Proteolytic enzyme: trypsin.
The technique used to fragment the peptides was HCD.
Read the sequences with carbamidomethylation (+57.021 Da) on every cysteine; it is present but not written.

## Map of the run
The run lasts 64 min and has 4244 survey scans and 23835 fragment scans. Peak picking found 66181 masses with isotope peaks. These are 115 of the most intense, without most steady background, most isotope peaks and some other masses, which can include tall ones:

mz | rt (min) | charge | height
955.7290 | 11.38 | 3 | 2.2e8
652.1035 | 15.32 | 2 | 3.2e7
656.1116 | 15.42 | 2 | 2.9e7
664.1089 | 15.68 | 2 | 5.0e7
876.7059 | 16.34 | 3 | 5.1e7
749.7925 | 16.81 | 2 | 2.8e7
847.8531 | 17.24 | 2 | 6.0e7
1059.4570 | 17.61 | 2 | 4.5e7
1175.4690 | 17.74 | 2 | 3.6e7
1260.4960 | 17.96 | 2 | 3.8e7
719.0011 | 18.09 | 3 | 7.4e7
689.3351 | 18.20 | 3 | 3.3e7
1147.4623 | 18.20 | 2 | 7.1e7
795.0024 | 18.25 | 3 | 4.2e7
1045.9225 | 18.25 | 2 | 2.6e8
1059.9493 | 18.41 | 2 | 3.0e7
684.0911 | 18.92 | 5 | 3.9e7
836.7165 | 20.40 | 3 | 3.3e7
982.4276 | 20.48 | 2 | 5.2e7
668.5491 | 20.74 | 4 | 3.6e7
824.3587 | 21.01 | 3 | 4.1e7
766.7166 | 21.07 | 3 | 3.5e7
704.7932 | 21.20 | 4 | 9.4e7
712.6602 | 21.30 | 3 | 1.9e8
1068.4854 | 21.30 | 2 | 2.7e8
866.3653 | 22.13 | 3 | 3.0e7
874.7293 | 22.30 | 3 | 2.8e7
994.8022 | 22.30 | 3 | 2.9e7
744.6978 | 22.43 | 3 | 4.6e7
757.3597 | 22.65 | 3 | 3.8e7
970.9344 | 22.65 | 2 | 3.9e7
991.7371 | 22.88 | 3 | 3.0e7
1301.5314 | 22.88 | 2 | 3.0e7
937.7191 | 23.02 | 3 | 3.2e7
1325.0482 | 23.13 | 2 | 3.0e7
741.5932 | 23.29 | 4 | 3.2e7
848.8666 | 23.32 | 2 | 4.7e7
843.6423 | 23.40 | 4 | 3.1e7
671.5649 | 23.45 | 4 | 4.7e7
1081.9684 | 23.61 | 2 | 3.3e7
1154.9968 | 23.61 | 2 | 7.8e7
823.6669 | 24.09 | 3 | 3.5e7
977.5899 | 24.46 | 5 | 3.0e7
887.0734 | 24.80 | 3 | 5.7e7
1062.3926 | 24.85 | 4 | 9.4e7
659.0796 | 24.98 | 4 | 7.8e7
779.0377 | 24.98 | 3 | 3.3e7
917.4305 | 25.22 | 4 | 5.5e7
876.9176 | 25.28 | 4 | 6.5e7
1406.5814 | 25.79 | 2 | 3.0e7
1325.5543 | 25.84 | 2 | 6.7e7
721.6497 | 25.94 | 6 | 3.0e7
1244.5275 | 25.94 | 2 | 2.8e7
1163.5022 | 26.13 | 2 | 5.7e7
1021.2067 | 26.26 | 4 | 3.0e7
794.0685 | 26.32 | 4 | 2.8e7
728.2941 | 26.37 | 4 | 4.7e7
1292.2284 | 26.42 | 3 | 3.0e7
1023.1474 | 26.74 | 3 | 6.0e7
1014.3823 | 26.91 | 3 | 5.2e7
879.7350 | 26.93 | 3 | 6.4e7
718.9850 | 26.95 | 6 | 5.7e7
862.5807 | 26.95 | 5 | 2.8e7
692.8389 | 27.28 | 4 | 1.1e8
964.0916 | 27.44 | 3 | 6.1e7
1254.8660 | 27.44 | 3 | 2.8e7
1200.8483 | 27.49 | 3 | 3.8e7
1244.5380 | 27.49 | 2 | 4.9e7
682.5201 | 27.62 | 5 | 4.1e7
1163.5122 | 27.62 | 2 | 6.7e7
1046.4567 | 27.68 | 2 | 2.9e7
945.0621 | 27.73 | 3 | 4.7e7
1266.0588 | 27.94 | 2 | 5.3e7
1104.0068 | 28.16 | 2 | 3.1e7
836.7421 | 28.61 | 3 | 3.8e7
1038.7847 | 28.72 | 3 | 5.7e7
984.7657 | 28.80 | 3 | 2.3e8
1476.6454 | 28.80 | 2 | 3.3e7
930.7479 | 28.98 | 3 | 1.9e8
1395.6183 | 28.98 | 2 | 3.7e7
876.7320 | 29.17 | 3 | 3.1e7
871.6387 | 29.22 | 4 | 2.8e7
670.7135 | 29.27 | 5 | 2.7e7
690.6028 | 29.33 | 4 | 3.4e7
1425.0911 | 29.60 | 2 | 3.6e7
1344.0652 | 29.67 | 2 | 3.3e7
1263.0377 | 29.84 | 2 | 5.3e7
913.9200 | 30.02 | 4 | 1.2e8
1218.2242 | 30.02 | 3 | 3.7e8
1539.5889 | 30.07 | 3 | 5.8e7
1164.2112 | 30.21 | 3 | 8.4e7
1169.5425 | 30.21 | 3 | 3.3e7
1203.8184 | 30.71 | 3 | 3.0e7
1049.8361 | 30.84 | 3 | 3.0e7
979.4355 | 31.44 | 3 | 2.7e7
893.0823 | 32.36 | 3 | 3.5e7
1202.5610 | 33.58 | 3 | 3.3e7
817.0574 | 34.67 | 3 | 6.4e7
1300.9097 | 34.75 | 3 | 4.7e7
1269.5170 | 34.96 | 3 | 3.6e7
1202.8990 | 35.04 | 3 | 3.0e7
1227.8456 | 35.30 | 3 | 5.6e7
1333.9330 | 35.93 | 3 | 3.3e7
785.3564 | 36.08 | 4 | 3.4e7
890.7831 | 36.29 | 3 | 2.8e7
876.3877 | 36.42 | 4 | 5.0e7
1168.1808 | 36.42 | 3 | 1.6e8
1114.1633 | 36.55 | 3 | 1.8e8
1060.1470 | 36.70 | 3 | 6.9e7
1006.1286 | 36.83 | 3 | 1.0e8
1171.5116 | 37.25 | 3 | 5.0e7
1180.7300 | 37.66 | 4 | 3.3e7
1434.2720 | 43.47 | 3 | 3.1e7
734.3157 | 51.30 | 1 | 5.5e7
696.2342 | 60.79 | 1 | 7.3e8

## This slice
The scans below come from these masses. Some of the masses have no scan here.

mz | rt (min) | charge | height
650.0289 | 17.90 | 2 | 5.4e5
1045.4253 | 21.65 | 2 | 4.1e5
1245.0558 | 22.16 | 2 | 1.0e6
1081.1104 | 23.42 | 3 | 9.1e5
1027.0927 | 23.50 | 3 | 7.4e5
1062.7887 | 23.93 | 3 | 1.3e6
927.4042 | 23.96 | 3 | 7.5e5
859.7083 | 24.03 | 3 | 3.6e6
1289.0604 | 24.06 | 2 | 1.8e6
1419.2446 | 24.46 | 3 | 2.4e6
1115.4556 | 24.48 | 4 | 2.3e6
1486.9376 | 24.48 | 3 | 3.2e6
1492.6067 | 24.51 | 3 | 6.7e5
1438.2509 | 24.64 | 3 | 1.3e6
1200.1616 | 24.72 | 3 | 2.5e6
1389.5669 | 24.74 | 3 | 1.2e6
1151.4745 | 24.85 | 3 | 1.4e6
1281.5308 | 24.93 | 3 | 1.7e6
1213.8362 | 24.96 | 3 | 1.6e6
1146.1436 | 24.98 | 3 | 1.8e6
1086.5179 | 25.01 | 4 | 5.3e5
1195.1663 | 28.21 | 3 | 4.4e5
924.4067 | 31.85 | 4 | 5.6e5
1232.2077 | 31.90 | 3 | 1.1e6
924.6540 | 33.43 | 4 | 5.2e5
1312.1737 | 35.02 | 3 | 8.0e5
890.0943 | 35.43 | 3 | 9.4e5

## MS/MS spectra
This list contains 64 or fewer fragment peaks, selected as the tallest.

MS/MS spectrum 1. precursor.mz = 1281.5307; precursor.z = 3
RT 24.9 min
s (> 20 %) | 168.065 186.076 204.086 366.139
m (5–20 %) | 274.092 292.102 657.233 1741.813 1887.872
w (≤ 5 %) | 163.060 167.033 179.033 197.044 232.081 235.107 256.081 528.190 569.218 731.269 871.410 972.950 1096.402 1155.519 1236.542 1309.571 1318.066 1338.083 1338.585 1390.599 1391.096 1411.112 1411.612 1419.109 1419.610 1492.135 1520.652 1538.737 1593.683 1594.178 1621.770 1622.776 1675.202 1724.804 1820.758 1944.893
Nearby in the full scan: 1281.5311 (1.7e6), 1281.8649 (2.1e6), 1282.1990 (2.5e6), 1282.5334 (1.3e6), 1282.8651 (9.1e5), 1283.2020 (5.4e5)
Ions assigned: none
Peptide matches: no confident match

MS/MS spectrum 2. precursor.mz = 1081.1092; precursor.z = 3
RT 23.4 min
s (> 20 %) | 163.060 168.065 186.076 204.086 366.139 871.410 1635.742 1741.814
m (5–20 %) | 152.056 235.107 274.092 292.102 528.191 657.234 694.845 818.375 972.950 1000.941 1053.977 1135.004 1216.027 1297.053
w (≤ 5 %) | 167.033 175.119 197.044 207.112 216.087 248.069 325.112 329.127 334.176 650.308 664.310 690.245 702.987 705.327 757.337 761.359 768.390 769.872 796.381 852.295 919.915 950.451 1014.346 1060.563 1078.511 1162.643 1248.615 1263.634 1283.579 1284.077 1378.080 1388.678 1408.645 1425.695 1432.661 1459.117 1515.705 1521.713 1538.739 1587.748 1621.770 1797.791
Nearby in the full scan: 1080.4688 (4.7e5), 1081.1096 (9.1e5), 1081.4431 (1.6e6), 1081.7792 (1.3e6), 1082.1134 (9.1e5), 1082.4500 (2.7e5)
Ions assigned: 175.119 = y1, 235.107 = b2, 334.176 = b3, 664.310 = b6, 207.112 = a2, 168.065 = ox HexNAc-2H2O, 186.076 = ox HexNAc-H2O, 204.086 = ox HexNAc, 366.139 = ox HexHexNAc, 528.191 = ox Hex2HexNAc, 702.987 = Y3³⁺, 769.872 = Y0²⁺, 871.410 = Y1²⁺, 972.950 = Y2²⁺, 1053.977 = Y3²⁺, 1135.004 = Y4²⁺, 1216.027 = Y5²⁺, 1538.739 = Y0, 1741.814 = Y1
Peptide matches:
1) AYVCGIQNSVSANR carrying about 1703 Da of N-glycan of unsettled composition | strong

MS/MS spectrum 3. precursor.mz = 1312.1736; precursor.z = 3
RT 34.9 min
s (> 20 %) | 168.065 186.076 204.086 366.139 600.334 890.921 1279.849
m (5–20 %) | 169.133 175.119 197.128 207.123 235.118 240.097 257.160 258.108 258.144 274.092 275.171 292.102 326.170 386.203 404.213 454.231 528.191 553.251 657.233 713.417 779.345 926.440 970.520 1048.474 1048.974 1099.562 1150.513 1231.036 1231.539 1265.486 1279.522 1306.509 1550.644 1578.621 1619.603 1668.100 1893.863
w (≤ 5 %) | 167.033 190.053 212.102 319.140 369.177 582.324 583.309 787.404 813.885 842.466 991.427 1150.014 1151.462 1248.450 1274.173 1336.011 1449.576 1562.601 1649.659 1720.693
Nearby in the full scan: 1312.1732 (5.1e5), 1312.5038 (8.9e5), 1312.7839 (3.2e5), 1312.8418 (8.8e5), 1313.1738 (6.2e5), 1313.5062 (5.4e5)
Ions assigned: 275.171 = y2, 404.213 = y3, 600.334 = y5, 713.417 = y6, 842.466 = y7, 970.520 = y8, 1099.562 = y9, 319.140 = b3, 553.251 = b5, 779.345 = b7, 991.427 = b9, 1151.462 = b10, 1265.486 = b11, 1449.576 = b13, 1578.621 = b14, 1649.659 = b15, 1720.693 = b16, 1668.100 = b28²⁺, 257.160 = y2-H2O, 258.144 = y2-NH3, 386.203 = y3-H2O, 582.324 = y5-H2O, 583.309 = y5-NH3, 1279.522 = prec-H3PO4³⁺, 1306.509 = prec-NH3³⁺, 326.170 = internal-PVE, 454.231 = internal-PVEQ, 1279.849 = prec-H3PO4³⁺ 13C
Peptide matches:
1) NGFPHPEPDCNPSEAAS(+79.97)EES(+79.97)NS(+79.97)EIEQEIPVEQK | moderate

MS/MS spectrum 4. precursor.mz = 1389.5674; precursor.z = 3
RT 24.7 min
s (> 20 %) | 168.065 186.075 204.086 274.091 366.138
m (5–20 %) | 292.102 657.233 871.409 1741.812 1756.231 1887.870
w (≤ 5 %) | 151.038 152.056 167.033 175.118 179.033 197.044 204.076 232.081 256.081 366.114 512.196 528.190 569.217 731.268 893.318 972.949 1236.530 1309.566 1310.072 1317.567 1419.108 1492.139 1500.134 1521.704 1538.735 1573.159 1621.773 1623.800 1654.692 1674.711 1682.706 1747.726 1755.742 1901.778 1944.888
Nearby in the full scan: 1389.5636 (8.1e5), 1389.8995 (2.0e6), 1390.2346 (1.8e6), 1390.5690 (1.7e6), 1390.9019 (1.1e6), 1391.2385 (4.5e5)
Ions assigned: none
Peptide matches: unknown

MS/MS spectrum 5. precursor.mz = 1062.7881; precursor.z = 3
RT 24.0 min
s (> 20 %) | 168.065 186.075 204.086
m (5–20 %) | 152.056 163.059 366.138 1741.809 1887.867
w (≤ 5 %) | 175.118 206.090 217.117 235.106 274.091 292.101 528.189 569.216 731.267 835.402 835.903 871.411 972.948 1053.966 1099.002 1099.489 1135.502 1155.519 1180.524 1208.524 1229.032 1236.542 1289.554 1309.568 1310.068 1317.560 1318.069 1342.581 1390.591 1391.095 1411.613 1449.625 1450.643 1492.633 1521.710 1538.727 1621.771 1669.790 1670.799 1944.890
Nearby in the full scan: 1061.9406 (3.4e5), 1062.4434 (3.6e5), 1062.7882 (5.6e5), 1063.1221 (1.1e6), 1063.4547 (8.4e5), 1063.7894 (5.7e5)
Ions assigned: none
Peptide matches: none found

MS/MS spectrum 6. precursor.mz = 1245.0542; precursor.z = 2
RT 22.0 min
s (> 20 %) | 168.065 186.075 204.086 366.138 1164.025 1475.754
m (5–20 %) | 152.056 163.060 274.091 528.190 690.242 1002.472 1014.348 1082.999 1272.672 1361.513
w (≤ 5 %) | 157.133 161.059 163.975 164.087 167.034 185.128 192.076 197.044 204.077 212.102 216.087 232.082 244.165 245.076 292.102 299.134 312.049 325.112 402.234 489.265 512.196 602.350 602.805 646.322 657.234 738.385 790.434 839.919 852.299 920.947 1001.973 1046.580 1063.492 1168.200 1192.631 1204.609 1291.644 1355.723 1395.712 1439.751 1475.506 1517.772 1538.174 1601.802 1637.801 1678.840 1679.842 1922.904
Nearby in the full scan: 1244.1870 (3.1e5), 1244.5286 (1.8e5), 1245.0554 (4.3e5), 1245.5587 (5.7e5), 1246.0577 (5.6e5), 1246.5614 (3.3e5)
Ions assigned: 244.165 = y2, 402.234 = y4, 489.265 = y5, 602.350 = y6, 790.434 = y8, 185.128 = b2, 157.133 = a2, 168.065 = ox HexNAc-2H2O, 186.075 = ox HexNAc-H2O, 204.086 = ox HexNAc, 366.138 = ox HexHexNAc, 528.190 = ox Hex2HexNAc, 738.385 = Y1²⁺, 839.919 = Y2²⁺, 920.947 = Y3²⁺, 1001.973 = Y4²⁺, 1082.999 = Y5²⁺, 1272.672 = Y0, 1475.754 = Y1, 1678.840 = Y2, 212.102 = internal-PN, 299.134 = internal-SPN, 1002.472 = Y4²⁺ 13C, 1679.842 = Y2 13C
Peptide matches:
1) ALSPNSTISSAPK with an N-glycan of about 1216 Da, composition not settled | strong

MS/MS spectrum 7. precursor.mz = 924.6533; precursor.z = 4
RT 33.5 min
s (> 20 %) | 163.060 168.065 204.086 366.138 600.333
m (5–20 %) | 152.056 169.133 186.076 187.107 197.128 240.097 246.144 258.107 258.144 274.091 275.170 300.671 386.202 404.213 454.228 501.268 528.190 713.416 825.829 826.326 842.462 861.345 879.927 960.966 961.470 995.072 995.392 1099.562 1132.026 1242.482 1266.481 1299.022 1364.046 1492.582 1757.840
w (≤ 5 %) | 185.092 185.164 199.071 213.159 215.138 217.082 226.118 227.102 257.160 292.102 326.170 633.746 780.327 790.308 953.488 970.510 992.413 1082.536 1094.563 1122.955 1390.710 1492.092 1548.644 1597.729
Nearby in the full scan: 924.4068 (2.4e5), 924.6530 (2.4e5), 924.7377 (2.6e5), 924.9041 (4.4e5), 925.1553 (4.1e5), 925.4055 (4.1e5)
Ions assigned: 275.170 = y2, 404.213 = y3, 600.333 = y5, 300.671 = y5²⁺, 713.416 = y6, 842.462 = y7, 970.510 = y8, 1099.562 = y9, 879.927 = y15²⁺, 780.327 = b7, 992.413 = b9, 1266.481 = b11, 633.746 = b11²⁺, 790.308 = b14²⁺, 825.829 = b15²⁺, 861.345 = b16²⁺, 1242.482 = b23²⁺, 1299.022 = b24²⁺, 1492.092 = b27²⁺, 1548.644 = b28²⁺, 257.160 = y2-H2O, 258.144 = y2-NH3, 386.202 = y3-H2O, 953.488 = y8-NH3, 1082.536 = y9-NH3, 326.170 = internal-PVE, 454.228 = internal-PVEQ, 826.326 = b15²⁺ 13C, 1492.582 = b27²⁺ 13C
Peptide matches:
1) N(+0.98)GFPHPEPDCNPSEAASEESNSEIEQEIPVEQK | moderate

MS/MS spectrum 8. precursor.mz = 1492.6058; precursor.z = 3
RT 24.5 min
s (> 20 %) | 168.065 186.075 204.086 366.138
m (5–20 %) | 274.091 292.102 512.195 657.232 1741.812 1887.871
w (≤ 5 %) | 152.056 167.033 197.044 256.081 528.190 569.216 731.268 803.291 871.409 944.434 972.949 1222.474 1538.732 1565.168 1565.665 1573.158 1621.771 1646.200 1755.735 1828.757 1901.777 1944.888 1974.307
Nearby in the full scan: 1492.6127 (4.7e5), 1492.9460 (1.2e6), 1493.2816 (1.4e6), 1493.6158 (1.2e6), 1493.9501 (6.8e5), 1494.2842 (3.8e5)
Ions assigned: none
Peptide matches: no peptide assigned

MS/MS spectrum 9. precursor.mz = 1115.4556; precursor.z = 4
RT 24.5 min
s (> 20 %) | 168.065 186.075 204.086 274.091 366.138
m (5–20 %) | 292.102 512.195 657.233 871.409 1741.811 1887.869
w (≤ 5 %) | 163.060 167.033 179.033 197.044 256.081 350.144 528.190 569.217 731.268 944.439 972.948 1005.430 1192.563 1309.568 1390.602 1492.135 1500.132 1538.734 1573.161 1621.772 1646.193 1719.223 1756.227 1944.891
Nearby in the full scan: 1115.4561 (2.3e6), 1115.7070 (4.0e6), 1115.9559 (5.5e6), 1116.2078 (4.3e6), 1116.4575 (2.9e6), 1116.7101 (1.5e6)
Ions assigned: none
Peptide matches: unassigned

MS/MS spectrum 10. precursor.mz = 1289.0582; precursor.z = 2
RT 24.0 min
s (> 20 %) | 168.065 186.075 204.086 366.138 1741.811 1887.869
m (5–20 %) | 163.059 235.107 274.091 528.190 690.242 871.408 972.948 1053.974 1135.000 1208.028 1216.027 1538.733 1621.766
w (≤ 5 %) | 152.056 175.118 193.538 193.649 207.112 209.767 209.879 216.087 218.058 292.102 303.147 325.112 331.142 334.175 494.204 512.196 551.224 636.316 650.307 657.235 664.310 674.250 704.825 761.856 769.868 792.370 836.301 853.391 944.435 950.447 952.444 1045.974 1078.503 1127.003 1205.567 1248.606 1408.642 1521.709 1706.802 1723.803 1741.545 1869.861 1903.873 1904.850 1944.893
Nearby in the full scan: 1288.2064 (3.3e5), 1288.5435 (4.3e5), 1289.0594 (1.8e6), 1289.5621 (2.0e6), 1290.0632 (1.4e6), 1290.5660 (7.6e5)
Ions assigned: 175.118 = y1, 1205.567 = y11, 235.107 = b2, 334.175 = b3, 494.204 = b4, 551.224 = b5, 664.310 = b6, 792.370 = b7, 207.112 = a2, 636.316 = a6, 168.065 = ox HexNAc-2H2O, 186.075 = ox HexNAc-H2O, 204.086 = ox HexNAc, 366.138 = ox HexHexNAc, 512.196 = ox HexHexNAcFuc, 528.190 = ox Hex2HexNAc, 769.868 = Y0²⁺, 871.408 = Y1²⁺, 944.435 = Y1+Fuc²⁺, 972.948 = Y2²⁺, 1045.974 = Y2+Fuc²⁺, 1053.974 = Y3²⁺, 1135.000 = Y4²⁺, 1216.027 = Y5²⁺, 1538.733 = Y0, 1741.811 = Y1, 1887.869 = Y1+Fuc, 1944.893 = Y2, 218.058 = internal-CG, 331.142 = internal-CGI
Peptide matches:
1) AYVCGIQNSVSANR with an N-glycan of about 1038 Da, composition not settled | strong

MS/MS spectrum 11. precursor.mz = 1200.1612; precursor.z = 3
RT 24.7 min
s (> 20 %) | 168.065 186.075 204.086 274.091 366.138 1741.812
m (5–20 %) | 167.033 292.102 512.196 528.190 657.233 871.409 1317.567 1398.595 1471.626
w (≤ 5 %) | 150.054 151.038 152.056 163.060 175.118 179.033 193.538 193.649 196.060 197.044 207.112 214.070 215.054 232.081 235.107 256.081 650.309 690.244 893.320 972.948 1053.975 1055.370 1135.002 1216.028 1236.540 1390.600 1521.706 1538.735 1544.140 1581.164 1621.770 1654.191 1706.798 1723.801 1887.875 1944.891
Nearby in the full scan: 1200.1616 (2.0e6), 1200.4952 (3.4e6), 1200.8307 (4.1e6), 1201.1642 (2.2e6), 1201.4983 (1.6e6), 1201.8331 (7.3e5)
Ions assigned: none
Peptide matches: no peptide assigned

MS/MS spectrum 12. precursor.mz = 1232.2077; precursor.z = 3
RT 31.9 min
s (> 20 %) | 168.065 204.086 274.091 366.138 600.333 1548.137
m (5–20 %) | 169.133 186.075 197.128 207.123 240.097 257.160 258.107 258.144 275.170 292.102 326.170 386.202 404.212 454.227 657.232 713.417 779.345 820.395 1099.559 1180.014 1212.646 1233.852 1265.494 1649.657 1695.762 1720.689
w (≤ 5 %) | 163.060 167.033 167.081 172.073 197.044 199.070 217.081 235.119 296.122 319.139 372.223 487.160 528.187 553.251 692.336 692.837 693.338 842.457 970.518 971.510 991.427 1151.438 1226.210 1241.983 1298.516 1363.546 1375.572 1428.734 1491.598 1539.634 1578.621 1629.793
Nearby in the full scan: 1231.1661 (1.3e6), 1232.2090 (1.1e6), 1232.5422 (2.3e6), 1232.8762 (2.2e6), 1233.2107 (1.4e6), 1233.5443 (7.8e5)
Ions assigned: 275.170 = y2, 404.212 = y3, 600.333 = y5, 713.417 = y6, 842.457 = y7, 970.518 = y8, 1099.559 = y9, 1212.646 = y10, 1629.793 = y14, 172.073 = b2, 319.139 = b3, 553.251 = b5, 779.345 = b7, 991.427 = b9, 1265.494 = b11, 1578.621 = b14, 1649.657 = b15, 1720.689 = b16, 1241.983 = b23²⁺, 1298.516 = b24²⁺, 1491.598 = b27²⁺, 1548.137 = b28²⁺, 257.160 = y2-H2O, 258.144 = y2-NH3, 386.202 = y3-H2O, 1539.634 = b28-NH3²⁺, 1226.210 = prec-H2O³⁺, 169.133 = internal-PV-CO, 197.128 = internal-PV, 199.070 = internal-SE-H2O, 207.123 = internal-PH-CO, 217.081 = internal-SE, 235.119 = internal-PH, 240.097 = internal-EQ-H2O, 258.107 = internal-EQ, 326.170 = internal-PVE, 454.227 = internal-PVEQ, 487.160 = internal-PDCN
Peptide matches:
1) NGFPHPEPDCNPSEAASEESNSEIEQEIPVEQK | very strong

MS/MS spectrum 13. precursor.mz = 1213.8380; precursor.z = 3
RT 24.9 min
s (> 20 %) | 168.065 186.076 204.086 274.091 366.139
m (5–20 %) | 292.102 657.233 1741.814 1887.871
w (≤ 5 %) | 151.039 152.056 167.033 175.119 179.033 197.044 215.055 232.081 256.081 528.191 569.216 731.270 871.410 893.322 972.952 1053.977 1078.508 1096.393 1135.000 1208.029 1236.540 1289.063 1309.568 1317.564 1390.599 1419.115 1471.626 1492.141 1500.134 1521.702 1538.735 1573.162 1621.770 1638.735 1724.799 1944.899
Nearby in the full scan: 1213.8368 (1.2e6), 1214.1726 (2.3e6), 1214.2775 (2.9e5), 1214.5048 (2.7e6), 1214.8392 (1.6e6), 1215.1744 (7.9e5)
Ions assigned: none
Peptide matches: not identified

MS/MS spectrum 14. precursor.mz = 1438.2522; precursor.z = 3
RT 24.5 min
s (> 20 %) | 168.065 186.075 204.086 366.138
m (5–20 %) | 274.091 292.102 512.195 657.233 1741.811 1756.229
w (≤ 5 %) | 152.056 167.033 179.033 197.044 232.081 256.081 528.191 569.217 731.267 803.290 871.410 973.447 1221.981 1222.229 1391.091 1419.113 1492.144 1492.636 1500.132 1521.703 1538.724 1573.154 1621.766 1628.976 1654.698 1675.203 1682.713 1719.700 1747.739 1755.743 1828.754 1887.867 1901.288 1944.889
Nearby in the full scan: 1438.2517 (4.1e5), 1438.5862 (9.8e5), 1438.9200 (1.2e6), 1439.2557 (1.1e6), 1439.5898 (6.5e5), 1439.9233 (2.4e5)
Ions assigned: none
Peptide matches: unassigned

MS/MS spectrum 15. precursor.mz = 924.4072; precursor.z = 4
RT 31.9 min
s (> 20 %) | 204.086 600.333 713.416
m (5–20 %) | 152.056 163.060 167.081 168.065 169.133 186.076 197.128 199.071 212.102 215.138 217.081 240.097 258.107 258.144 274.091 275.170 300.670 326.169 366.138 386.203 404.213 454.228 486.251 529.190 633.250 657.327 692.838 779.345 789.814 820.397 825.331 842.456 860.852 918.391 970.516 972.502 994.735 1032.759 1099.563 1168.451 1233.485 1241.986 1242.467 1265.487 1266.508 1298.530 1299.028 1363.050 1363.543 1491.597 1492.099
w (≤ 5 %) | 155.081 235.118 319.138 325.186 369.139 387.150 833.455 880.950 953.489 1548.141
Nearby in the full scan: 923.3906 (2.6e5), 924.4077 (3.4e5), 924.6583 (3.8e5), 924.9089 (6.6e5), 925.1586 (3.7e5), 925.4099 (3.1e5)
Same neutral mass as scan 12, at another charge and at about the same time. Shared peaks include that scan's b28²⁺, y2, y3, y5, y6, y7, y8 and y9.
Ions assigned: 275.170 = y2, 404.213 = y3, 600.333 = y5, 300.670 = y5²⁺, 713.416 = y6, 842.456 = y7, 970.516 = y8, 1099.563 = y9, 319.138 = b3, 779.345 = b7, 1265.487 = b11, 633.250 = b11²⁺, 789.814 = b14²⁺, 825.331 = b15²⁺, 860.852 = b16²⁺, 1241.986 = b23²⁺, 1298.530 = b24²⁺, 1363.050 = b25²⁺, 1491.597 = b27²⁺, 1548.141 = b28²⁺, 258.144 = y2-NH3, 386.203 = y3-H2O, 486.251 = y4-NH3, 953.489 = y8-NH3, 1168.451 = b22-H2O²⁺, 169.133 = internal-PV-CO, 197.128 = internal-PV, 199.071 = internal-SE-H2O, 212.102 = internal-NP, 217.081 = internal-SE, 235.118 = internal-PH, 240.097 = internal-EQ-H2O, 258.107 = internal-EQ, 326.169 = internal-PVE, 369.139 = internal-EQE-H2O, 387.150 = internal-EQE, 454.228 = internal-PVEQ, 1299.028 = b24²⁺ 13C, 1363.543 = b25²⁺ 13C, 1492.099 = b27²⁺ 13C
Peptide matches:
1) NGFPHPEPDCNPSEAASEESNSEIEQEIPVEQK | strong

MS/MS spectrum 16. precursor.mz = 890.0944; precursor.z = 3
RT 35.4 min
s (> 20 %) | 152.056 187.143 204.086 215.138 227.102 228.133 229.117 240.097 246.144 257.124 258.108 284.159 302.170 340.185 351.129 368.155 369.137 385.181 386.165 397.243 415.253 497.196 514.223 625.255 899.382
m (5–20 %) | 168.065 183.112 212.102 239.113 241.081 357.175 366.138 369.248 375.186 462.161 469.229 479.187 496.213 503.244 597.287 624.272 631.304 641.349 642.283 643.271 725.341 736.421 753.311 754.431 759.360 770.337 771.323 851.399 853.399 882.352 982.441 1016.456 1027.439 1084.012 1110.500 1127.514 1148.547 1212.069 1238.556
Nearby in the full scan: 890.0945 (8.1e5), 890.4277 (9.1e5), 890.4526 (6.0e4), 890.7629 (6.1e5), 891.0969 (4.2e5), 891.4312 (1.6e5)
Ions assigned: 246.144 = y2, 375.186 = y3, 503.244 = y4, 631.304 = y5, 759.360 = y6, 1016.456 = y8, 215.138 = b2, 302.170 = b3, 415.253 = b4, 641.349 = b6, 754.431 = b7, 228.133 = y2-H2O, 229.117 = y2-NH3, 357.175 = y3-H2O, 284.159 = b3-H2O, 397.243 = b4-H2O, 736.421 = b7-H2O, 187.143 = a2, 340.185 = internal-LPE, 368.155 = internal-EQQ-H2O, 385.181 = internal-QQQ, 386.165 = internal-EQQ, 469.229 = internal-PELE, 514.223 = internal-EQQQ, 597.287 = internal-PELEQ, 725.341 = internal-PELEQQ
Peptide matches:
1) TLSLPELEQQQEQQQEQQQEQV | very strong

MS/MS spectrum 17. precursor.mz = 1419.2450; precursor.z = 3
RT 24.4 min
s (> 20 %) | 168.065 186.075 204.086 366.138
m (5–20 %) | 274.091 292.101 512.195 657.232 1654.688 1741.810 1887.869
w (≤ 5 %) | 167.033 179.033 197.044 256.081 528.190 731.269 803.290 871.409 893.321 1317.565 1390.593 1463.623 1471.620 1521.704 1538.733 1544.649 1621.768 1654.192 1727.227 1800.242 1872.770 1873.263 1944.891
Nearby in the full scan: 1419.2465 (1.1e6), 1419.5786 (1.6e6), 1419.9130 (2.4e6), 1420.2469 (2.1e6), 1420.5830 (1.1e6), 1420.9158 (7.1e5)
Ions assigned: none
Peptide matches: no confident match

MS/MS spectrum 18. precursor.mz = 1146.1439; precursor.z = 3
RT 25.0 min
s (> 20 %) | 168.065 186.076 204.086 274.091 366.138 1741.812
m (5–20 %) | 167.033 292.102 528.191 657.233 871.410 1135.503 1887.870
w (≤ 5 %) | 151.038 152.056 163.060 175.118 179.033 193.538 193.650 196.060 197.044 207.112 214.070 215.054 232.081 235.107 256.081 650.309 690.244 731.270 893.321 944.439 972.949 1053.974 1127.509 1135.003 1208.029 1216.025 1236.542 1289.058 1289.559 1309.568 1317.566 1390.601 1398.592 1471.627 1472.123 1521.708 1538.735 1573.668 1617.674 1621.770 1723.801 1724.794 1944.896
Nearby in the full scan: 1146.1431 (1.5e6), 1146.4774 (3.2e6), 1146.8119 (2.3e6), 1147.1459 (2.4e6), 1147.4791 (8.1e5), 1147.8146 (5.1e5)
Ions assigned: none
Peptide matches: not identified

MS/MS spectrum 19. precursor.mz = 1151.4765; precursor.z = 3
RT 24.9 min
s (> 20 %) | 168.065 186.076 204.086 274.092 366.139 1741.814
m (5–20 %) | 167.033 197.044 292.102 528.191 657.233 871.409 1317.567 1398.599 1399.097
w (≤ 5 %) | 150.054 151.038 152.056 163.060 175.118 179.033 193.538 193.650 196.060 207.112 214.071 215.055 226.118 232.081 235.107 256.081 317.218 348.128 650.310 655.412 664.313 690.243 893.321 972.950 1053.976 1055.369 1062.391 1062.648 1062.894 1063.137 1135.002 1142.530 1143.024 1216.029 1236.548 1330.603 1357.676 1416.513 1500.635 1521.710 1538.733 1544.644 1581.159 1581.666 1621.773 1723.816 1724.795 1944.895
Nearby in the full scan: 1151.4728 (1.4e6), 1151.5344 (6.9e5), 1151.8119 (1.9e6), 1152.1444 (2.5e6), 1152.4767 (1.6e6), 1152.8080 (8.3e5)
Ions assigned: 175.118 = y1, 235.107 = b2, 664.313 = b6, 207.112 = a2, 168.065 = ox HexNAc-2H2O, 186.076 = ox HexNAc-H2O, 204.086 = ox HexNAc, 274.092 = ox NeuAc-H2O, 292.102 = ox NeuAc, 366.139 = ox HexHexNAc, 528.191 = ox Hex2HexNAc, 657.233 = ox HexHexNAcNeuAc, 871.409 = Y1²⁺, 972.950 = Y2²⁺, 1053.976 = Y3²⁺, 1135.002 = Y4²⁺, 1216.029 = Y5²⁺, 1538.733 = Y0, 1741.814 = Y1, 1944.895 = Y2
Peptide matches:
1) AYVCGIQNSVSAN(+1913.68)R | strong

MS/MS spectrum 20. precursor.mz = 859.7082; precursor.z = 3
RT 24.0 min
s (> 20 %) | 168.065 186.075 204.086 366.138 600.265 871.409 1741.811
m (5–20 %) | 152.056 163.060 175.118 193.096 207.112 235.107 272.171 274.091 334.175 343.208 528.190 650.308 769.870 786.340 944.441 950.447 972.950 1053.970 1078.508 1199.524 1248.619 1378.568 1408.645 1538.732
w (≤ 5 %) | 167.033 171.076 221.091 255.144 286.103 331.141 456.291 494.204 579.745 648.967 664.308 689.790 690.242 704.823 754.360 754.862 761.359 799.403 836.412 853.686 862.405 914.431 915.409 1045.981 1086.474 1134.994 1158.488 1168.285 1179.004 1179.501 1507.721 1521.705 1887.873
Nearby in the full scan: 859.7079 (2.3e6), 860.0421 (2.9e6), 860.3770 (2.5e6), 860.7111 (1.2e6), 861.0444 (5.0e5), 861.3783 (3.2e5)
Ions assigned: 175.118 = y1, 235.107 = b2, 334.175 = b3, 494.204 = b4, 664.308 = b6, 207.112 = a2, 168.065 = ox HexNAc-2H2O, 186.075 = ox HexNAc-H2O, 204.086 = ox HexNAc, 366.138 = ox HexHexNAc, 528.190 = ox Hex2HexNAc, 648.967 = Y2³⁺, 769.870 = Y0²⁺, 871.409 = Y1²⁺, 944.441 = Y1+Fuc²⁺, 972.950 = Y2²⁺, 1045.981 = Y2+Fuc²⁺, 1053.970 = Y3²⁺, 1134.994 = Y4²⁺, 1538.732 = Y0, 1741.811 = Y1, 1887.873 = Y1+Fuc, 331.141 = internal-CGI
Peptide matches:
1) AYVCGIQNSVSANR with an N-glycan of about 1038 Da, composition not settled | strong

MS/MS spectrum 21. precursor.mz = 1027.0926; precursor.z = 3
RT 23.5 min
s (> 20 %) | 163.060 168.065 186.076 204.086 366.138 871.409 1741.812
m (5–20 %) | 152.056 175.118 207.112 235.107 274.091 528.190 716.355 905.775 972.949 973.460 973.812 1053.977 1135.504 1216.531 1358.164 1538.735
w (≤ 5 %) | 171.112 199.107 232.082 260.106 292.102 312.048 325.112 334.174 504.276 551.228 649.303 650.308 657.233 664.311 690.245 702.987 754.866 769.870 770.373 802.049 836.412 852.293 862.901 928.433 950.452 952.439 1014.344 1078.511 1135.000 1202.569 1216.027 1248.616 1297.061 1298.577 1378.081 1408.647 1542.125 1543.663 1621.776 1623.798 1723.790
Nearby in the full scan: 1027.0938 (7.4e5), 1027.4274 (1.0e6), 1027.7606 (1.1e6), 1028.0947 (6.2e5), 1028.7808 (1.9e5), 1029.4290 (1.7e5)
Ions assigned: 175.118 = y1, 235.107 = b2, 334.174 = b3, 551.228 = b5, 664.311 = b6, 207.112 = a2, 168.065 = ox HexNAc-2H2O, 186.076 = ox HexNAc-H2O, 204.086 = ox HexNAc, 366.138 = ox HexHexNAc, 528.190 = ox Hex2HexNAc, 702.987 = Y3³⁺, 769.870 = Y0²⁺, 871.409 = Y1²⁺, 972.949 = Y2²⁺, 1053.977 = Y3²⁺, 1135.000 = Y4²⁺, 1216.027 = Y5²⁺, 1538.735 = Y0, 1741.812 = Y1, 171.112 = internal-GI, 260.106 = internal-VC, 770.373 = Y0²⁺ 13C, 1135.504 = Y4²⁺ 13C, 1216.531 = Y5²⁺ 13C
Peptide matches:
1) AYVCGIQNSVSANR carrying about 1541 Da of N-glycan of unsettled composition | strong

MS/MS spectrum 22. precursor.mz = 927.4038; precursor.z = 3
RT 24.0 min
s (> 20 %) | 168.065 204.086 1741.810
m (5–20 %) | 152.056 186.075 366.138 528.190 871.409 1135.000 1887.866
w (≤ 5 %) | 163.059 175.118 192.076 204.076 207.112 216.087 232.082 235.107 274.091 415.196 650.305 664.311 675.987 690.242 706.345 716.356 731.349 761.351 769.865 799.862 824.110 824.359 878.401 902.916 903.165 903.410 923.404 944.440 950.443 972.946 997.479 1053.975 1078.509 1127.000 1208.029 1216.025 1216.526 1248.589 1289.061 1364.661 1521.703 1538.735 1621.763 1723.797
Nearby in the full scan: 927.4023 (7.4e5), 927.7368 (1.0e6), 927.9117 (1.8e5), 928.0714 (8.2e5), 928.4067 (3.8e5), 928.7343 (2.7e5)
Ions assigned: 175.118 = y1, 235.107 = b2, 664.311 = b6, 207.112 = a2, 168.065 = ox HexNAc-2H2O, 186.075 = ox HexNAc-H2O, 204.086 = ox HexNAc, 366.138 = ox HexHexNAc, 528.190 = ox Hex2HexNAc, 769.865 = Y0²⁺, 871.409 = Y1²⁺, 944.440 = Y1+Fuc²⁺, 972.946 = Y2²⁺, 1053.975 = Y3²⁺, 1135.000 = Y4²⁺, 1216.025 = Y5²⁺, 1538.735 = Y0, 1741.810 = Y1, 1887.866 = Y1+Fuc, 1216.526 = Y5²⁺ 13C
Peptide matches:
1) AYVCGIQNSVSAN(+1241.45)R | strong

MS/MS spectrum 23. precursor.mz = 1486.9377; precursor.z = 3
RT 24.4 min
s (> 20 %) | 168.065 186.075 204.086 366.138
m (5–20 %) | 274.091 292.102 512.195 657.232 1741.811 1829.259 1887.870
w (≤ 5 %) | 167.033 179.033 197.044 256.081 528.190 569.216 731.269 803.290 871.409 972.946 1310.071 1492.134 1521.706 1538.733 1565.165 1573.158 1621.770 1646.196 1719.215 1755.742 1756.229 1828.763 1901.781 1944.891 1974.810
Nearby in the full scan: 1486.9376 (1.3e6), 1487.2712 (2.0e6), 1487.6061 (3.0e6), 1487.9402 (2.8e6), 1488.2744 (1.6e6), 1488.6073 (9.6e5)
Ions assigned: none
Peptide matches: unidentified

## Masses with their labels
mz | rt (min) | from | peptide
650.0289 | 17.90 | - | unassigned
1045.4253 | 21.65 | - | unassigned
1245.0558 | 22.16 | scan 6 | ALSPNSTISSAPK with an N-glycan of about 1216 Da, composition not settled
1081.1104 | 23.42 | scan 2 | AYVCGIQNSVSANR with an N-glycan of about 1703 Da, composition not settled
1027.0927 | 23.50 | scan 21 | AYVCGIQNSVSANR with an N-glycan of about 1541 Da, composition not settled
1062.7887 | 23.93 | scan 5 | unassigned
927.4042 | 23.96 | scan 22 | AYVCGIQNSVSAN(+1241.45)R
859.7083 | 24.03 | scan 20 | AYVCGIQNSVSANR, glycosylated (about 1038 Da of glycan, composition uncertain)
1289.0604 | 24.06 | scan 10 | AYVCGIQNSVSANR, glycosylated (about 1038 Da of glycan, composition uncertain)
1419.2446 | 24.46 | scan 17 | unassigned
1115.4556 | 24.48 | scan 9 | unassigned
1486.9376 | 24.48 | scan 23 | unassigned
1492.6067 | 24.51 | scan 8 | unassigned
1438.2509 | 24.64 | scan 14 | unassigned
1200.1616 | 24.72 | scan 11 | unassigned
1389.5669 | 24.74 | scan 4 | unassigned
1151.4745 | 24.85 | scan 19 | AYVCGIQNSVSAN(+1913.68)R
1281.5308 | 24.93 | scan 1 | unassigned
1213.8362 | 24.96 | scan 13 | unassigned
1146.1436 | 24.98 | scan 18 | unassigned
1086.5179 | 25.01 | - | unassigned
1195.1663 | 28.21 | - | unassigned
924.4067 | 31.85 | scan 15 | NGFPHPEPDCNPSEAASEESNSEIEQEIPVEQK
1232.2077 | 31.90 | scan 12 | NGFPHPEPDCNPSEAASEESNSEIEQEIPVEQK
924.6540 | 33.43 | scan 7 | N(+0.98)GFPHPEPDCNPSEAASEESNSEIEQEIPVEQK (uncertain)
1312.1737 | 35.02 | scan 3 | NGFPHPEPDCNPSEAAS(+79.97)EES(+79.97)NS(+79.97)EIEQEIPVEQK (uncertain)
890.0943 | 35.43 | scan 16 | TLSLPELEQQQEQQQEQQQEQV